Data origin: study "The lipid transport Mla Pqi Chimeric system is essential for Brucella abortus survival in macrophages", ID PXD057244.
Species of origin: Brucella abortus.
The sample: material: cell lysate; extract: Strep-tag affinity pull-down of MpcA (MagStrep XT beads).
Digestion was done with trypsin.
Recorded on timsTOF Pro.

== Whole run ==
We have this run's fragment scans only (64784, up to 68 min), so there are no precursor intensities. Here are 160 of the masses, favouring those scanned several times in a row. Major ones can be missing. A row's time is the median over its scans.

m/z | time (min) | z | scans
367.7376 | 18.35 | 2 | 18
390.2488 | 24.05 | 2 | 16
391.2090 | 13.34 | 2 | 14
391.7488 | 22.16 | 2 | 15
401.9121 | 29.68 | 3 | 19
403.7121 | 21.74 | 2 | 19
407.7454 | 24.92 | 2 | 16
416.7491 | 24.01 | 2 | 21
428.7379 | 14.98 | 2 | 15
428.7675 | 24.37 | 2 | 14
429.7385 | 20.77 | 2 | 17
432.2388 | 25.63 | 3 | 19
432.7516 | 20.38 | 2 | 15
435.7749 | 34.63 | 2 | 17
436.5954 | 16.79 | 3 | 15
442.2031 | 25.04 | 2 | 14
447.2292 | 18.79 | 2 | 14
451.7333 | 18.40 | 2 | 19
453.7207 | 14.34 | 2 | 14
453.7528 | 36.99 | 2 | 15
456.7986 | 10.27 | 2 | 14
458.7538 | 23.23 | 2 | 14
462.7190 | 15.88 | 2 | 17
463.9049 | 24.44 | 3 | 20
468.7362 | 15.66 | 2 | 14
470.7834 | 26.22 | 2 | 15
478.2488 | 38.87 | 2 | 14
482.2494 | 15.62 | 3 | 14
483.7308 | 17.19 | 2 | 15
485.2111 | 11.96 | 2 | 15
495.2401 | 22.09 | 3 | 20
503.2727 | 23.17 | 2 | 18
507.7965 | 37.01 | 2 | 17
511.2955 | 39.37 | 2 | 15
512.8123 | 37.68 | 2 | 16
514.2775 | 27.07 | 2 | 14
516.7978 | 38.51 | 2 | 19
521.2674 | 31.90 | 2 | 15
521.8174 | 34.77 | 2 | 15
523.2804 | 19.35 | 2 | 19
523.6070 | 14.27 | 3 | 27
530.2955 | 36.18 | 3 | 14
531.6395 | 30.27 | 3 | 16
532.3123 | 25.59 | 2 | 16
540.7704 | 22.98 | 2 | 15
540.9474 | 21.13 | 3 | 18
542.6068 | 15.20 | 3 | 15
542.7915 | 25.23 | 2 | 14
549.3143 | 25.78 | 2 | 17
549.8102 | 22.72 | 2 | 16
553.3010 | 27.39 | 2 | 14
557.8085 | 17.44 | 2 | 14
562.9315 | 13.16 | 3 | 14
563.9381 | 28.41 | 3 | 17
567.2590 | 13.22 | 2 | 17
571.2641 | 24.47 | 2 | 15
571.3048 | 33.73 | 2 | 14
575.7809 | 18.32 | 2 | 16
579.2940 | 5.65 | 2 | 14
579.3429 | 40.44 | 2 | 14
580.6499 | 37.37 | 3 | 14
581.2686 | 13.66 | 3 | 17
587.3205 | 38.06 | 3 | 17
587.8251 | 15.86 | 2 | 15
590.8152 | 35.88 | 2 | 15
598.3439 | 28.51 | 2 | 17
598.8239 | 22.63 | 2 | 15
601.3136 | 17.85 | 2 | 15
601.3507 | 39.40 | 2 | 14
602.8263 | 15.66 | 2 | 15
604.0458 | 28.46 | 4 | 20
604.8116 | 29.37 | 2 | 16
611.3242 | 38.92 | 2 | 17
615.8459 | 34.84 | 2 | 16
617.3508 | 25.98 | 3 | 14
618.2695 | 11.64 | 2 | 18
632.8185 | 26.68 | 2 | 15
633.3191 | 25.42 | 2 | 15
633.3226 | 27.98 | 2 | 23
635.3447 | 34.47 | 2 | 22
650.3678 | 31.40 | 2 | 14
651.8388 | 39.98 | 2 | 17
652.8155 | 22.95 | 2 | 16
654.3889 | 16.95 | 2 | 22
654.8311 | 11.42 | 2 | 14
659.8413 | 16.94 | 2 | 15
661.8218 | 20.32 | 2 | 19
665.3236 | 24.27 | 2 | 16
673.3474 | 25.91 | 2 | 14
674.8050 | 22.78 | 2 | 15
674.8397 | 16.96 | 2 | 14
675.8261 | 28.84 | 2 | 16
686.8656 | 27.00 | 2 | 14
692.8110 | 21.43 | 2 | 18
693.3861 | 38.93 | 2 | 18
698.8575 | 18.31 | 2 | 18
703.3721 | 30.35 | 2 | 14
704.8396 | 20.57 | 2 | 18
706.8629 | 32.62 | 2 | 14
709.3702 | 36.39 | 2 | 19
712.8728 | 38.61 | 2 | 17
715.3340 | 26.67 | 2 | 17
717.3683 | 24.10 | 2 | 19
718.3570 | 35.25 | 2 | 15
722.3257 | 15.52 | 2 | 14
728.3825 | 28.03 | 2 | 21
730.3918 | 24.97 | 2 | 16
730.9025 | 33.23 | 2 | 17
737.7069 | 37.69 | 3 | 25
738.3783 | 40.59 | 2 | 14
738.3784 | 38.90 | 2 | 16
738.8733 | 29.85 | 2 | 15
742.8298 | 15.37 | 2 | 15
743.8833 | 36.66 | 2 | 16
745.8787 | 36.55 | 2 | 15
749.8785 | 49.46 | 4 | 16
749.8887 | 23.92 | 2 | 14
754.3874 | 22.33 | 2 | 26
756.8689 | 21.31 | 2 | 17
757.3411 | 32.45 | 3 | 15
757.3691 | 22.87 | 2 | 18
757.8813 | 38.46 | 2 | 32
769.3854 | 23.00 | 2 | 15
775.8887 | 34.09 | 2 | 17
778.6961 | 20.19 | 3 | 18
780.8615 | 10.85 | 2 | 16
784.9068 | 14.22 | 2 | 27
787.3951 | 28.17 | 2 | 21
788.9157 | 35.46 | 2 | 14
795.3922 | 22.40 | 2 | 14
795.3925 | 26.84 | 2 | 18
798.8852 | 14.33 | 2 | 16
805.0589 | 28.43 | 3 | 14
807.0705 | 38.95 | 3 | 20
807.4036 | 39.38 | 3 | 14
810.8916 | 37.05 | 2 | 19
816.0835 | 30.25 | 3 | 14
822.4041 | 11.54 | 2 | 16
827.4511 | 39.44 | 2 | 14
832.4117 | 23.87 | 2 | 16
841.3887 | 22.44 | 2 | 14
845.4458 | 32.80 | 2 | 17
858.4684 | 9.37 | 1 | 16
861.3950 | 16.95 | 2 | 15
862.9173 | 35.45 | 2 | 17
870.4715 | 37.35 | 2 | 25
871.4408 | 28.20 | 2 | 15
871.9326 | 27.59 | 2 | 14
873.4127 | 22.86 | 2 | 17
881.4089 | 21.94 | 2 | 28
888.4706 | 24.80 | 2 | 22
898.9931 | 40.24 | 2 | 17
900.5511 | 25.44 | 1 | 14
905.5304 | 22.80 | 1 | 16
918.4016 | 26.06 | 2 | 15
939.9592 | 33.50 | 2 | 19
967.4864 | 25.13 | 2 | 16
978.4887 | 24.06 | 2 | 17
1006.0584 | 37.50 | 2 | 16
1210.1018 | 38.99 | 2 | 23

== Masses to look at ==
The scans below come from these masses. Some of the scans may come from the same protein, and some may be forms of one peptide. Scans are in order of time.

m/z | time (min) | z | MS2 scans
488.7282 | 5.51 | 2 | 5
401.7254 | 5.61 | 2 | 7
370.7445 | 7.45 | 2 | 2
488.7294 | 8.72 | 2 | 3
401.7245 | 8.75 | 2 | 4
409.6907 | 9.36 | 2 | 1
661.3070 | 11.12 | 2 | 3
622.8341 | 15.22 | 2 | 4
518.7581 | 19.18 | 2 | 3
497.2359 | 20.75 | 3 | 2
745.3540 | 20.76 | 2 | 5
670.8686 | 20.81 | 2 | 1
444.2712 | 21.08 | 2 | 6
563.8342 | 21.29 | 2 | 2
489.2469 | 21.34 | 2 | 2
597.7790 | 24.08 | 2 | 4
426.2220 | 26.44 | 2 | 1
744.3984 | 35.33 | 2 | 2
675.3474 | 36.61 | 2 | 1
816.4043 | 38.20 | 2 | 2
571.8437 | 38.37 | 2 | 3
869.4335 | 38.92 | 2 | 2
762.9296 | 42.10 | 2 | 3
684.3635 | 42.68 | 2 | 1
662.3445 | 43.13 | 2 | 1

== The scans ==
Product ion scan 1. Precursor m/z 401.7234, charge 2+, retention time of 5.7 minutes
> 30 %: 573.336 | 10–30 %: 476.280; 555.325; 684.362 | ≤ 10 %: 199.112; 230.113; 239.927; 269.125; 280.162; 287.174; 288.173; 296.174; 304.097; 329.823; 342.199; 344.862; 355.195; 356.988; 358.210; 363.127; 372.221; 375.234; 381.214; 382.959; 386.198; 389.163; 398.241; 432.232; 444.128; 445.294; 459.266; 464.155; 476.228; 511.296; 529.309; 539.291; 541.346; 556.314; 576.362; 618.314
Annotated peaks: y3 +VTR at 375.234 | y4 +T at 476.280 | y5 +P at 573.336 | y5++ at 287.174 | b2 +TQ at 230.113 | y3-NH3 at 358.210 | y5-H2O at 555.325 | y5-NH3 at 556.314 | y6-NH3 at 684.362 | y6-H2O++ at 342.199
Assignment: TQPTVTR (high, 95%)

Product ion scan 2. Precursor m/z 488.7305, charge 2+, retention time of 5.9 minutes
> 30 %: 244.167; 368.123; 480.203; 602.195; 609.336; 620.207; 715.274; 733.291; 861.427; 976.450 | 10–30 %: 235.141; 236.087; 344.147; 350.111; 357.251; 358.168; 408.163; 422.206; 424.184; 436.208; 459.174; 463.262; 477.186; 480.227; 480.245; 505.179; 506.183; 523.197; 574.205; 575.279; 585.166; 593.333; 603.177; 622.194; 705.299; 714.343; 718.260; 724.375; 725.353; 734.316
Annotated peaks: y2 +PK at 244.167 | b8 at 733.291 | b8-H2O at 715.274 | a8 at 705.299 | p-NH3++ at 480.227 | p at 976.450
Assignment: [Gln->pyro-Glu]-QAAM[Oxidation]GAGFPK (low, 60%) or something else (low, 40%)

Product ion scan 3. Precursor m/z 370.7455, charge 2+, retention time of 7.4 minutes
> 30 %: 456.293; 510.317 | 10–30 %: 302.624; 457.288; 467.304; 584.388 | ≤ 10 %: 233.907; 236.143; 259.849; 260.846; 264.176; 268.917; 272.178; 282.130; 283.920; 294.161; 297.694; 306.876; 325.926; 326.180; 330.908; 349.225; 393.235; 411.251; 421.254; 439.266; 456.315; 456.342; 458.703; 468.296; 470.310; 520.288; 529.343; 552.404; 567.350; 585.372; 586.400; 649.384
Annotated peaks: y4 at 456.293 | y5 +K at 584.388 | y4-NH3 at 439.266
Assignment: GVKPLAR (high, 85%) or something else (very low, 15%)

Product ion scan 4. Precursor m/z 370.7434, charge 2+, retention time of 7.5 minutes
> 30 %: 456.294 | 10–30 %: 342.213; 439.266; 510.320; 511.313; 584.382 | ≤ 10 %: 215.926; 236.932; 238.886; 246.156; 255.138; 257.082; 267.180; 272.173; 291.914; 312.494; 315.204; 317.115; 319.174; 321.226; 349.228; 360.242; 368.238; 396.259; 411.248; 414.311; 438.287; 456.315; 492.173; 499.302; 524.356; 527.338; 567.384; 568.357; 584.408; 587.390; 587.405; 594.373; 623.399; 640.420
Annotated peaks: y2 +AR at 246.156 | y4 +PL at 456.294 | y5 +K at 584.382 | y3-NH3 at 342.213 | y4-NH3 at 439.266 | b3-H2O at 267.180
Assignment: GVKPLAR (high, 90%)

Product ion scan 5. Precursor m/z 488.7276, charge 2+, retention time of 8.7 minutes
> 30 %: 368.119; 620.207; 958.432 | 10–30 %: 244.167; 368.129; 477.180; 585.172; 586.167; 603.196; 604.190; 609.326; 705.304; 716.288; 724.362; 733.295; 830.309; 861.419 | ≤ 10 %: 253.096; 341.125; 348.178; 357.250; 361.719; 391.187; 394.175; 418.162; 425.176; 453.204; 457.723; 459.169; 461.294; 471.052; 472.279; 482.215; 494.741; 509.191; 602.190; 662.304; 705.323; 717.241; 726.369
Annotated peaks: y2 +PK at 244.167 | b8 at 733.295 | b5-CH4SO at 394.175 | a8 at 705.304
Assignment: [Gln->pyro-Glu]-QAAM[Oxidation]GAGFPK (low, 60%) or something else (low, 40%)

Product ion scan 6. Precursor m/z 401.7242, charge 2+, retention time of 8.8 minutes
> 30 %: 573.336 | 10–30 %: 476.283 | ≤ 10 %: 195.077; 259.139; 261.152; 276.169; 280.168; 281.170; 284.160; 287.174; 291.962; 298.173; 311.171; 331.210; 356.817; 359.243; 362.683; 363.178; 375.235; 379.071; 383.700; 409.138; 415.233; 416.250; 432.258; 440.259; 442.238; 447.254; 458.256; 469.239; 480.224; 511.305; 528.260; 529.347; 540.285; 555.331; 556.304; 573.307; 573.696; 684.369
The same precursor as scan 1, but 3 min later. Shared peaks include that scan's y3, y4, y5 and y5++.
Annotated peaks: y2 +TR at 276.169 | y3 +V at 375.235 | y4 +T at 476.283 | y5 +P at 573.336 | y5++ at 287.174 | y2-NH3 at 259.139 | y5-H2O at 555.331 | y5-NH3 at 556.304 | y6-NH3 at 684.369
Assignment: TQPTVTR (very high, 99%)

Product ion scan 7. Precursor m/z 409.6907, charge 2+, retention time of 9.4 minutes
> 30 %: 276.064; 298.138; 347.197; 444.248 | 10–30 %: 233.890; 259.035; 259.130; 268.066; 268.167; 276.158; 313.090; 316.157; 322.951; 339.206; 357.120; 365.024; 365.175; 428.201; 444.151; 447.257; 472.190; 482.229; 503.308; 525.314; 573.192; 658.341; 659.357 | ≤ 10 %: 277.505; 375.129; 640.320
Annotated peaks: y2 +EK at 276.158 | y3 +A at 347.197 | y4 +P at 444.248 | y6 +DV at 658.341 | b2 +C[Carbamidomethyl]D at 276.064 | b3 +V at 375.129 | b4 +P at 472.190 | y2-NH3 at 259.130 | y5-H2O at 525.314 | y6-H2O at 640.320 | b3-H2O at 357.120 | int(VPA) at 268.167
Assignment: C[Carbamidomethyl]DVPAEK (very high, 99%)

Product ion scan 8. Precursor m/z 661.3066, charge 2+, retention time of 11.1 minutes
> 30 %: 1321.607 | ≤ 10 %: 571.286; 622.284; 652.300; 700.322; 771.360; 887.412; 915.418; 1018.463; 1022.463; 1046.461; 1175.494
Annotated peaks: y6 at 622.284 | y9 +RDE at 1022.463 | b5 at 571.286 | b6 +E at 700.322 | b7 +A at 771.360 | b9 +GS at 915.418 | b10 +M at 1046.461 | b11 +E at 1175.494 | a10 at 1018.463 | p-H2O++ at 652.300 | p at 1321.607
Assignment: AIDRDEAGSMEK (very high, 99%)

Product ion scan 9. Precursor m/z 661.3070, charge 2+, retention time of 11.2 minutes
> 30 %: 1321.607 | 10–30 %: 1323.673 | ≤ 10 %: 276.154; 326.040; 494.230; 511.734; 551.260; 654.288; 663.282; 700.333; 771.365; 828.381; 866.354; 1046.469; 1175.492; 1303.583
The same precursor as scan 8 and at about the same time. Shared peaks include scan 8's b6, b7, b10 and b11.
Annotated peaks: y2 +EK at 276.154 | y4 +SM at 494.230 | y5 +G at 551.260 | y8 +DEA at 866.354 | y9++ +R at 511.734 | b6 at 700.333 | b7 +A at 771.365 | b8 +G at 828.381 | b10 +SM at 1046.469 | b11 +E at 1175.492 | p at 1321.607
Assignment: AIDRDEAGSMEK (high, 90%)

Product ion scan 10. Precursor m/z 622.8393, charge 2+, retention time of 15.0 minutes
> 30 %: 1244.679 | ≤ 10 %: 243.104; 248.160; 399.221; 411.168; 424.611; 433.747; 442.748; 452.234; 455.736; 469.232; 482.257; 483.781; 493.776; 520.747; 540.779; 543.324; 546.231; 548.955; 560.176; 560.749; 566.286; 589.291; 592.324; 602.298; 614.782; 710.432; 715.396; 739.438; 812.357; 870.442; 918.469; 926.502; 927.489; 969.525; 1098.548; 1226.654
Annotated peaks: y2 +TK at 248.160 | y9 at 918.469 | b9 at 926.502 | y6-NH3 at 589.291 | b11-H2O++ at 540.779 | p at 1244.679
Assignment: AVRPTNVMGATK (high, 90%)

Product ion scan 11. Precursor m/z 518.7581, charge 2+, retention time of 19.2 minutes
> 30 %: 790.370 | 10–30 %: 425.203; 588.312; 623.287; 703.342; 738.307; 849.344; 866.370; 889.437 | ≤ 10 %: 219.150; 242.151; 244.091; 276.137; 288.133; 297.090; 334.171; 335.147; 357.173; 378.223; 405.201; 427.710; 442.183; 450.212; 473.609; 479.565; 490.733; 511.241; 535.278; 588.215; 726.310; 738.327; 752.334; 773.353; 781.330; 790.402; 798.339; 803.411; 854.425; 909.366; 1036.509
Annotated peaks: y5 at 588.312 | y6 +D at 703.342 | y7 +S at 790.370 | y8 +V at 889.437 | b3 +FVS at 334.171 | y7-NH3 at 773.353 | a2 at 219.150 | p at 1036.509
Assignment: FVSDANLDR (very high, 99%)

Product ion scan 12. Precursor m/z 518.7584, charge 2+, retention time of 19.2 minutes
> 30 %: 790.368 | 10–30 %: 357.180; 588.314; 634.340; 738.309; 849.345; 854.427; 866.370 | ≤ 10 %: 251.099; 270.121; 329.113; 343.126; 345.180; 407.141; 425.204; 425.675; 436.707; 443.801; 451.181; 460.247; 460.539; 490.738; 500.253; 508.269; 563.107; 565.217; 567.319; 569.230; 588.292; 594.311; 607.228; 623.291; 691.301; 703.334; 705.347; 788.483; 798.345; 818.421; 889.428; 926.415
Same precursor as scan 11 and at about the same time. Recurring here: scan 11's y5, y6, y7 and y8.
Annotated peaks: y5 at 588.314 | y6 +D at 703.334 | y7 +S at 790.368 | y8 +V at 889.428 | y4-NH3 at 500.253 | y8-NH3++ at 436.707
Assignment: FVSDANLDR (very high, 99%)

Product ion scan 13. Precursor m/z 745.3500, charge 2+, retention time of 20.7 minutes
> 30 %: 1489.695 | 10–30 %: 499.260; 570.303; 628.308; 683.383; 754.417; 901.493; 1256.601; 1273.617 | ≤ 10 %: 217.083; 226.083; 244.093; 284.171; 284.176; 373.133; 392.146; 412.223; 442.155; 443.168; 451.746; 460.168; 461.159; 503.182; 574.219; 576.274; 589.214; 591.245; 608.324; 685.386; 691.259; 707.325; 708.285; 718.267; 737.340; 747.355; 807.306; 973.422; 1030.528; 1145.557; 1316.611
Annotated peaks: y2 +HK at 284.171 | y3 +Q at 412.223 | y4 +S at 499.260 | y5 +A at 570.303 | y6 +L at 683.383 | y7 +A at 754.417 | y8 +F at 901.493 | y9 +E at 1030.528 | y10 +D at 1145.557 | y11 +Q at 1273.617 | b2 +SE at 217.083 | b4 +QD at 460.168 | b5 +E at 589.214 | b7 +FA at 807.306 | y11-NH3 at 1256.601 | y11-H2O++ at 628.308 | b4-H2O at 442.155 | b6-H2O at 718.267 | b9-H2O at 973.422 | p at 1489.695 | int(QD) at 244.093 | int(EQD) at 373.133 | int(DEF) at 392.146
Assignment: SEQDEFALASQHK (very high, 99%)

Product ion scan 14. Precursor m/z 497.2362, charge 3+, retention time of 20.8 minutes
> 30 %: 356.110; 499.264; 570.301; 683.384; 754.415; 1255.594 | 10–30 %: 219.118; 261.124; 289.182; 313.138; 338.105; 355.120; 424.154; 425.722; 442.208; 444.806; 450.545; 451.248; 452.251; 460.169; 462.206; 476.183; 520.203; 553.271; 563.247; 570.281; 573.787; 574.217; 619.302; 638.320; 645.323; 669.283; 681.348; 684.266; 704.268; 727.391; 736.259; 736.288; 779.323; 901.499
Same neutral mass as scan 13, at another charge and at about the same time. Shared peaks include that scan's b4, y4, y5, y6, y7 and y8.
Annotated peaks: y4 at 499.264 | y5 +A at 570.301 | y6 +L at 683.384 | y7 +A at 754.415 | y8 +F at 901.499 | y8++ at 451.248 | b4 at 460.169 | b6 +EF at 736.288 | y5-NH3 at 553.271 | y11-H2O at 1255.594 | int(QDEF) at 520.203
Assignment: SEQDEFALASQHK (very high, 99%)

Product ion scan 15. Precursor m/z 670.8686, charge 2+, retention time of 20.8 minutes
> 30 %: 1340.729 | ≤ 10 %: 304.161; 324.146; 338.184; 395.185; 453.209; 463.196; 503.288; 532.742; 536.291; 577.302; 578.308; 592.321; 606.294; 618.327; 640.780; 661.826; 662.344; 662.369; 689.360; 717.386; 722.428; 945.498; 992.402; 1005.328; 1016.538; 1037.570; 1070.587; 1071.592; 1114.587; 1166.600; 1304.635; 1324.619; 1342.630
Annotated peaks: y2 +ER at 304.161 | y9 at 1070.587 | b6 at 722.428 | b9 +ISD at 1037.570 | b10 +E at 1166.600 | b5-NH3 at 592.321 | p-NH3++ at 662.344 | p at 1340.729 | y9 13C at 1071.592
Assignment: NRPQIIISDER (high, 90%)
Looks chimeric with: WHADIVDEARK (2+, m/z 670.34): b2 at 324.146 | y4 at 503.288 | y6 at 717.386 | y8 at 945.498 | y9 at 1016.538

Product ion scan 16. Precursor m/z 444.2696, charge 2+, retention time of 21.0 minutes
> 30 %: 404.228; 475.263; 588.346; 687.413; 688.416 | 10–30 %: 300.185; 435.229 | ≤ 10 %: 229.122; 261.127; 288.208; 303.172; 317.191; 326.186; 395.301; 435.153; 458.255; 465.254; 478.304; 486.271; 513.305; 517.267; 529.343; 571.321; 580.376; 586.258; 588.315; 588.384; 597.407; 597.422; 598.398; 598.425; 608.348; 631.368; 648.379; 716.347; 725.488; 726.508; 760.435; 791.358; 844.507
Annotated peaks: y3 +AAR at 317.191 | y4 +S at 404.228 | y5 +A at 475.263 | y6 +I at 588.346 | y7 +V at 687.413 | y6-NH3 at 571.321
Assignment: SIVIASAAR (very high, 99%)

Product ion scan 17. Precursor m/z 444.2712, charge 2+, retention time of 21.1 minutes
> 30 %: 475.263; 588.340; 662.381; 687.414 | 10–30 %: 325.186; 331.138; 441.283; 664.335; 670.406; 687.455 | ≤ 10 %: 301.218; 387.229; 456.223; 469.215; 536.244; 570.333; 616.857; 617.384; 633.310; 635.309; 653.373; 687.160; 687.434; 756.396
Same precursor as scan 16 and at about the same time. Recurring here: scan 16's y5, y6 and y7.
Annotated peaks: y5 at 475.263 | y6 +I at 588.340 | y7 +V at 687.414 | y6-H2O at 570.333
Assignment: SIVIASAAR (high, 90%)

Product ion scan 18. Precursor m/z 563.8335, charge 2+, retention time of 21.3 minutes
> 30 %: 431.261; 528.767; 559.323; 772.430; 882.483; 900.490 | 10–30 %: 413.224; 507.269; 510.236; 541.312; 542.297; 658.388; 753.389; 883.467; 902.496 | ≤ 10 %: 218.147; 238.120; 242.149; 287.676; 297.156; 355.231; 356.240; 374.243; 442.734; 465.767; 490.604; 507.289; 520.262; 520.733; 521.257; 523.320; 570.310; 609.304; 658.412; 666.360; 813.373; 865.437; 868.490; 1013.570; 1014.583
Annotated peaks: y2 +AK at 218.147 | y4 +VG at 374.243 | y5 +G at 431.261 | y6 +Q at 559.323 | y7 +V at 658.388 | y8 +N at 772.430 | y9 +Q at 900.490 | y10 +L at 1013.570 | y10++ at 507.289 | b3 +LLQ at 355.231 | y6-NH3 at 542.297 | y9-NH3 at 883.467 | int(LQ) at 242.149 | y10 13C at 1014.583
Assignment: LLQNVQGVGAK (very high, 99%)

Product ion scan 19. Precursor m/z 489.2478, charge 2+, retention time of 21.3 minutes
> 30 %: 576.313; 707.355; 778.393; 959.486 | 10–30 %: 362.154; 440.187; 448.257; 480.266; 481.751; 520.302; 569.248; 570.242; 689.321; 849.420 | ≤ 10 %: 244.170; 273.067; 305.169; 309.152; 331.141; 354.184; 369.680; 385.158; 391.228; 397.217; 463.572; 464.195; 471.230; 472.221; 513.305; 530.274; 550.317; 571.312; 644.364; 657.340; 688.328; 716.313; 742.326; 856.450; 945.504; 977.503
Annotated peaks: y2 +PK at 244.170 | y3 +F at 391.228 | y4 +G at 448.257 | y6 +GA at 576.313 | y7 +M at 707.355 | y7++ at 354.184 | y8 +A at 778.393 | y9 +A at 849.420 | b4-NH3 at 385.158 | b7-H2O at 569.248 | b7-NH3 at 570.242 | b8-H2O at 716.313 | int(AAMG) at 331.141
Assignment: QAAMGAGFPK (very high, 99%)

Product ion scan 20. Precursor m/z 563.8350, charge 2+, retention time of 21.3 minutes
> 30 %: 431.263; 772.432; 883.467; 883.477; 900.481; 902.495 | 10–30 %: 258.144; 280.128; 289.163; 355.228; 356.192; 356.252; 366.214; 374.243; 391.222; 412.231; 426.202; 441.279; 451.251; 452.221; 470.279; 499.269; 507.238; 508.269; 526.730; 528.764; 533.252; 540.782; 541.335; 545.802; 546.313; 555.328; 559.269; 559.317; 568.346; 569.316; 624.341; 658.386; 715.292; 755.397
The same precursor as scan 18 and at about the same time. Recurring here: scan 18's b3, y4, y5, y6, y7, y8 and y9.
Annotated peaks: y4 at 374.243 | y5 +G at 431.263 | y6 +Q at 559.317 | y7 +V at 658.386 | y8 +N at 772.432 | y9 +Q at 900.481 | b3 +LLQ at 355.228 | b5 +NV at 568.346 | y3-NH3 at 258.144 | y8-NH3 at 755.397 | y9-NH3 at 883.467 | p-NH3++ at 555.328 | int(LQN) at 356.192
Assignment: LLQNVQGVGAK (very high, 99%)

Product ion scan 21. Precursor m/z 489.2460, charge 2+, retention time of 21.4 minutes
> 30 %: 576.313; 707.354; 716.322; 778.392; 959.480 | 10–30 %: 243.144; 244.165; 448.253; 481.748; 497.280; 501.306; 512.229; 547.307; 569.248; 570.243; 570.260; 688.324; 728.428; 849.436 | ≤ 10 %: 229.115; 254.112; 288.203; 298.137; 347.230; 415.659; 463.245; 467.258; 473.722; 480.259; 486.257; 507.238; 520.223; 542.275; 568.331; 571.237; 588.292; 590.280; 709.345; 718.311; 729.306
The same precursor as scan 19 and at about the same time. Shared peaks include scan 19's y2, y4, y6, y7, y8 and y9.
Annotated peaks: y2 +PK at 244.165 | y4 +GF at 448.253 | y6 +GA at 576.313 | y7 +M at 707.354 | y8 +A at 778.392 | y9 +A at 849.436 | b3-NH3 at 254.112 | b6-H2O at 512.229 | b7-H2O at 569.248 | b8-H2O at 716.322 | a3 at 243.144
Assignment: QAAMGAGFPK (very high, 99%)

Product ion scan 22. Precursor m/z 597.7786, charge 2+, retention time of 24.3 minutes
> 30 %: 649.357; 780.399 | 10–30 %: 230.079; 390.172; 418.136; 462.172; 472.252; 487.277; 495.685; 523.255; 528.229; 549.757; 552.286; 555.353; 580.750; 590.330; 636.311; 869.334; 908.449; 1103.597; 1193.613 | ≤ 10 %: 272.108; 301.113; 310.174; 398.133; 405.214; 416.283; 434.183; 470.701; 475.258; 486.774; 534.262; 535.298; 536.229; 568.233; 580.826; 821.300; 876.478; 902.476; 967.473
Annotated peaks: y5 at 649.357 | y6 +M at 780.399 | y7 +Q at 908.449 | b2 +ND at 230.079 | b4-NH3 at 398.133 | int(DGQ) at 301.113
Assignment: NDGQMPEYLK (high, 90%)

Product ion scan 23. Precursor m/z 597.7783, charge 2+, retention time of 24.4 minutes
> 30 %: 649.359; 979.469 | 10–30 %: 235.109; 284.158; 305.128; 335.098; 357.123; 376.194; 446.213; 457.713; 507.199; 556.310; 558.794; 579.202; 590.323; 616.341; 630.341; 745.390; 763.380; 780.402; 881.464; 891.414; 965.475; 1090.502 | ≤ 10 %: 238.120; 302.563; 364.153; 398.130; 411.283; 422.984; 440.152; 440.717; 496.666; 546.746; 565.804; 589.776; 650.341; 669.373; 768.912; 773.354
Annotated peaks: y5 at 649.359 | y6 +M at 780.402 | y8 +GQ at 965.475 | y6-NH3 at 763.380 | y7-NH3 at 891.414 | y7-NH3++ at 446.213 | b4-NH3 at 398.130
Assignment: NDGQMPEYLK (high, 90%)

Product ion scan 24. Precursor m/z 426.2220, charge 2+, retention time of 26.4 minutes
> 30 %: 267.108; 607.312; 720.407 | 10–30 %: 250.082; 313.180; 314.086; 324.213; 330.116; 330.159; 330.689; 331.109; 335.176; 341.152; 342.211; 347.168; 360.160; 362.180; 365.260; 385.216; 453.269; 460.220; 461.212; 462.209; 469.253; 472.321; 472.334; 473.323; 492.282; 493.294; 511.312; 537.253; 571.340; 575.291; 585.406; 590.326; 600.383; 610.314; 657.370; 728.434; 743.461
Annotated peaks: y4 at 492.282 | y5 +D at 607.312 | y6 +I at 720.407 | b3 +MID at 360.160 | b4 +T at 461.212
Assignment: MIDTMLK (high, 95%)

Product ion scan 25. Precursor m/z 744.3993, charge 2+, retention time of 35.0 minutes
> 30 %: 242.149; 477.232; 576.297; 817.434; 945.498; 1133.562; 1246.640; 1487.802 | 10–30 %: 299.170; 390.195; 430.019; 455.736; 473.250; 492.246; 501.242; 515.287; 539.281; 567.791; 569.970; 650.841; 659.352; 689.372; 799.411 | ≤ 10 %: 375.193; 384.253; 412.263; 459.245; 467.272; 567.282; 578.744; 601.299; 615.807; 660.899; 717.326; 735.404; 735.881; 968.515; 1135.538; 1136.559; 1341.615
Annotated peaks: y4 at 390.195 | y5 +S at 477.232 | y6 +V at 576.297 | y7 +I at 689.372 | y8 +Q at 817.434 | y9 +Q at 945.498 | y9++ at 473.250 | y11 +GM at 1133.562 | y11++ at 567.282 | y12 +L at 1246.640 | y13++ +A at 659.352 | b3 +AVA at 242.149 | b5 +LG at 412.263 | b8 +MQQ at 799.411 | y13-NH3++ at 650.841 | p-H2O++ at 735.404 | p-NH3++ at 735.881
Assignment: AVALGMQQIVSGDAK (very high, 99%)

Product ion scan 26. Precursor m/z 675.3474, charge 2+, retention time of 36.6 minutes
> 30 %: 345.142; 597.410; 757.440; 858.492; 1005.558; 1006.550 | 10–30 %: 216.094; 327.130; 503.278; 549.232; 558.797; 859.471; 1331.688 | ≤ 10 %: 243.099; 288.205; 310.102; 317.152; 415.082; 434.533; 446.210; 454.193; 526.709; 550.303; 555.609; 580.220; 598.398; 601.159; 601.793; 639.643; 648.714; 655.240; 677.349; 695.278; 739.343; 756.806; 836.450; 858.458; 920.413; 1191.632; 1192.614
Annotated peaks: y2 +IR at 288.205 | y5 +PIV at 597.410 | y6 +C[Carbamidomethyl] at 757.440 | y7 +T at 858.492 | y8 +F at 1005.558 | y8++ at 503.278 | y10 +GE at 1191.632 | b3 +SAG at 216.094 | b4 +E at 345.142 | y9-H2O++ at 558.797 | b4-H2O at 327.130
Assignment: SAGEFTC[Carbamidomethyl]PIVIR (very high, 99%)

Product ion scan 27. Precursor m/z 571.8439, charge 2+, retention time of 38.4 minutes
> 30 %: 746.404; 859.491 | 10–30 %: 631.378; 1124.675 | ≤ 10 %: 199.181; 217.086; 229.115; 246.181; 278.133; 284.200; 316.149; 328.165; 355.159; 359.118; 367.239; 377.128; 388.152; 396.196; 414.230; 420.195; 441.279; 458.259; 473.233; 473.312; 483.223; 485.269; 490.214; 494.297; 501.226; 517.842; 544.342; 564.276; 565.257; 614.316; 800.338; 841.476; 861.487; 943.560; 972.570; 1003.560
Annotated peaks: y2 +VK at 246.181 | y5 +GGI at 473.312 | y6 +A at 544.342 | y7 +S at 631.378 | y8 +D at 746.404 | y9 +L at 859.491 | y10 +L at 972.570 | b3 +GLL at 284.200 | y9-H2O at 841.476 | b5-H2O at 494.297 | int(LDS) at 316.149
Assignment: GLLLDSAGGIVK (very high, 99%)

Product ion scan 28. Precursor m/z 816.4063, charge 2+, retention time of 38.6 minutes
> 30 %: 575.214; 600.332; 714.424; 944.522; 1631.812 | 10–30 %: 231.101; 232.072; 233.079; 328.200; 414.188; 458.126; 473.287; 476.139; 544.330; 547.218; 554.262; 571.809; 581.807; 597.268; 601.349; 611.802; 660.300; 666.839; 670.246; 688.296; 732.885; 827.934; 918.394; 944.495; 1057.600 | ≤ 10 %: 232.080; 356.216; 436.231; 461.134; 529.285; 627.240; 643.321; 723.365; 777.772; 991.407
Annotated peaks: y4 at 473.287 | y5 +A at 544.330 | y6 +G at 601.349 | y7 +I at 714.424 | y9 +TE at 944.522 | y10 +I at 1057.600 | b2 +AC[Carbamidomethyl] at 232.072 | b4 +ED at 476.139 | b5 +V at 575.214 | b6 +I at 688.296 | b8 +TE at 918.394 | y3-NH3 at 328.200 | b4-H2O at 458.126 | a5 at 547.218 | a6 at 660.300 | p at 1631.812
Assignment: AC[Carbamidomethyl]EDVITEIGAQGLR (very high, 99%)

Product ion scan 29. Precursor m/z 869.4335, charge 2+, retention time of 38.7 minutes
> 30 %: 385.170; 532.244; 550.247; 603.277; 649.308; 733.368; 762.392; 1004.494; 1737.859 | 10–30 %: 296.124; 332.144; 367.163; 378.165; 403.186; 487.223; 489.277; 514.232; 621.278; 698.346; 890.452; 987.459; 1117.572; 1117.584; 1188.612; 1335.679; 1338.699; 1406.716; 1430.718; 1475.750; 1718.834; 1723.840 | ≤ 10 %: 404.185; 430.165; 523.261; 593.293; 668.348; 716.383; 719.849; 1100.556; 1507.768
Annotated peaks: y5 at 489.277 | y6 +C[Carbamidomethyl] at 649.308 | y7 +L at 762.392 | y8 +Q at 890.452 | y9 +N at 1004.494 | y10 +I at 1117.572 | y11 +A at 1188.612 | y12 +F at 1335.679 | y12++ at 668.348 | y13 +A at 1406.716 | y14 +T at 1507.768 | b3 +ETT at 332.144 | b4 +A at 403.186 | b5 +F at 550.247 | b6 +A at 621.278 | y9-NH3 at 987.459 | y10-NH3 at 1100.556 | b4-H2O at 385.170 | b5-H2O at 532.244 | b6-H2O at 603.277 | a6 at 593.293 | p at 1737.859
Assignment: ETTAFAINQLC[Carbamidomethyl]GSGLR (very high, 99%)

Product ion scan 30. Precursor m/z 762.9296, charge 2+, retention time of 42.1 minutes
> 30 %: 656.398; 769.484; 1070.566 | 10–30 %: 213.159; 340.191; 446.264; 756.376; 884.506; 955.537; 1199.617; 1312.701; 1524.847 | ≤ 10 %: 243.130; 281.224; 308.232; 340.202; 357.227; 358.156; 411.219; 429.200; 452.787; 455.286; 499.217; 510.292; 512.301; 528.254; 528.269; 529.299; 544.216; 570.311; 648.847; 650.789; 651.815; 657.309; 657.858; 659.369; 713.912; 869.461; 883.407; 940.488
Annotated peaks: y4 at 446.264 | y6 +PL at 656.398 | y7 +I at 769.484 | y8 +D at 884.506 | y9 +A at 955.537 | y10 +D at 1070.566 | y11 +E at 1199.617 | y12 +L at 1312.701 | b2 +VL at 213.159 | b4 +LE at 455.286 | b5 +D at 570.311 | b7 +AD at 756.376 | b8 +I at 869.461 | b3-H2O at 308.232 | p at 1524.847 | int(LEDA) at 429.200 | int(PLEAV) at 510.292
Assignment: VLLEDADIPLEAVK (very high, 99%)

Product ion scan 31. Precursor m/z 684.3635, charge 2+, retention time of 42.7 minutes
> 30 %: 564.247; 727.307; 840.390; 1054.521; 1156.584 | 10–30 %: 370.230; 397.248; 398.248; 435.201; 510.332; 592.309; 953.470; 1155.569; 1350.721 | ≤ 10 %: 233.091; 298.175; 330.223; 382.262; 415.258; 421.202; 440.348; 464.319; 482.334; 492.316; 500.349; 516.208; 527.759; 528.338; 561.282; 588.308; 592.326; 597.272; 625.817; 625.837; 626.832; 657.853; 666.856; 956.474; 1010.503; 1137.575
Annotated peaks: y3 +MER at 435.201 | y4 +E at 564.247 | y5 +Y at 727.307 | y6 +L at 840.390 | y7 +L at 953.470 | y8 +T at 1054.521 | y8++ at 527.759 | y9 +T at 1155.569 | b4 at 415.258 | b5 +L at 528.338 | b4-H2O at 397.248 | b5-H2O at 510.332
Assignment: VLTTLLYEMER (very high, 99%)

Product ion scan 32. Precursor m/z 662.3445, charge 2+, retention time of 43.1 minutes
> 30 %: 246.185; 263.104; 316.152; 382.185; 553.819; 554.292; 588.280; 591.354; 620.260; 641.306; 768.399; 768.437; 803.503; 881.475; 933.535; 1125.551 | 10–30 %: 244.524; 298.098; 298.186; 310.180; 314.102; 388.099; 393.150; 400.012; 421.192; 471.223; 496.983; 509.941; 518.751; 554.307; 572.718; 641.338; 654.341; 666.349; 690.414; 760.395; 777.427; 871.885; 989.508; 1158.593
Annotated peaks: y2 +VK at 246.185 | y5 +PFT at 591.354 | y6 +V at 690.414 | y7 +I at 803.503 | b2 +FD at 263.104 | y10-H2O at 1158.593
Assignment: FDEEIVPFTVK (very high, 99%)
Looks chimeric with: ISDEIVDMIYK (2+, m/z 663.33): y2 at 310.180 | b3 at 316.152 | y4 at 554.307 | y6 at 768.399 | y9 at 1125.551

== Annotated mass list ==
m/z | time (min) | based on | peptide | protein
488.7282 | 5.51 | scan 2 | [Gln->pyro-Glu]-QAAM[Oxidation]GAGFPK (uncertain) | phbA-1, if the peptide is right
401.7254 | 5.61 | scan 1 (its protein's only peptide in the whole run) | TQPTVTR | sdhC (rests on one peptide)
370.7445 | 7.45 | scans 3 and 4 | GVKPLAR | phbA-1
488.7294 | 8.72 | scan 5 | [Gln->pyro-Glu]-QAAM[Oxidation]GAGFPK (uncertain) | phbA-1, if the peptide is right
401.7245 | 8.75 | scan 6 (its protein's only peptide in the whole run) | TQPTVTR | sdhC (rests on one peptide)
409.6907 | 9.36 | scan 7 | C[Carbamidomethyl]DVPAEK | Glycosyl transferase, group 1 family protein (Q57DE5)
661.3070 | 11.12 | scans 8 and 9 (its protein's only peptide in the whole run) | AIDRDEAGSMEK | cysD (rests on one peptide)
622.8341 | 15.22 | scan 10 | AVRPTNVMGATK | Hypothetical epimerase/dehydratase (Q57EL3)
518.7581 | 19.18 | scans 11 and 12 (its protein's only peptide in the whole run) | FVSDANLDR | trmB (rests on one peptide)
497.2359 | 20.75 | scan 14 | SEQDEFALASQHK | phbA-1
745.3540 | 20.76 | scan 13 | SEQDEFALASQHK | phbA-1
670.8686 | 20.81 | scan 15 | NRPQIIISDER | Nucleotidyltransferase family protein (Q57AF9)
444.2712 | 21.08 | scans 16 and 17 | SIVIASAAR | phbA-1
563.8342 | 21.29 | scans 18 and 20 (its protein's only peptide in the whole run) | LLQNVQGVGAK | ruvA (rests on one peptide)
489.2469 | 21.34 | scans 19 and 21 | QAAMGAGFPK | phbA-1
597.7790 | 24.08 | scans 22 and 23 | NDGQMPEYLK | Glycosyl transferase, group 1 family protein (Q57DE5)
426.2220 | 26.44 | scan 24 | MIDTMLK | phbA-1
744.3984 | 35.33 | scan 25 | AVALGMQQIVSGDAK | phbA-1
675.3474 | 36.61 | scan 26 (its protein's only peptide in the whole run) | SAGEFTC[Carbamidomethyl]PIVIR | 3-methyl-2-oxobutanoate dehydrogenase (2-methylpropanoyl-transferring) (Q577S8) (rests on one peptide)
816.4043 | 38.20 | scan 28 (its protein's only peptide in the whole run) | AC[Carbamidomethyl]EDVITEIGAQGLR | GatB/Yqey domain protein (Q57C29) (rests on one peptide)
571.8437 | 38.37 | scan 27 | GLLLDSAGGIVK | Nucleotidyltransferase family protein (Q57AF9)
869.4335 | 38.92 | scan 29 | ETTAFAINQLC[Carbamidomethyl]GSGLR | phbA-1
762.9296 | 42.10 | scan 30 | VLLEDADIPLEAVK | Glycosyl transferase, group 1 family protein (Q57DE5)
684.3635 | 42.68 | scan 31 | VLTTLLYEMER | phbA-1
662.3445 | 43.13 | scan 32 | FDEEIVPFTVK | phbA-1

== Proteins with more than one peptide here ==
- Scans 3, 4, 13, 14, 16, 17, 19, 21, 24, 25, 29, 31 and 32: 9 peptides of Beta-ketothiolase (phbA-1, Q57BB0). These scans cover residues 6-14, 71-111, 141-147, 175-187, 197-207, 270-276 and 359-369 of its 394 residues. Scans 2 and 5 may belong here too.
- Scans 7, 22, 23 and 30: 3 peptides of Glycosyl transferase, group 1 family protein (BruAb1_0988, Q57DE5). These scans cover residues 53-66, 281-287 and 321-330 of its 519 residues.
- Scans 15 and 27: 2 peptides of Nucleotidyltransferase family protein (BruAb1_2076, Q57AF9). These scans cover residues 72-94 of its 239 residues.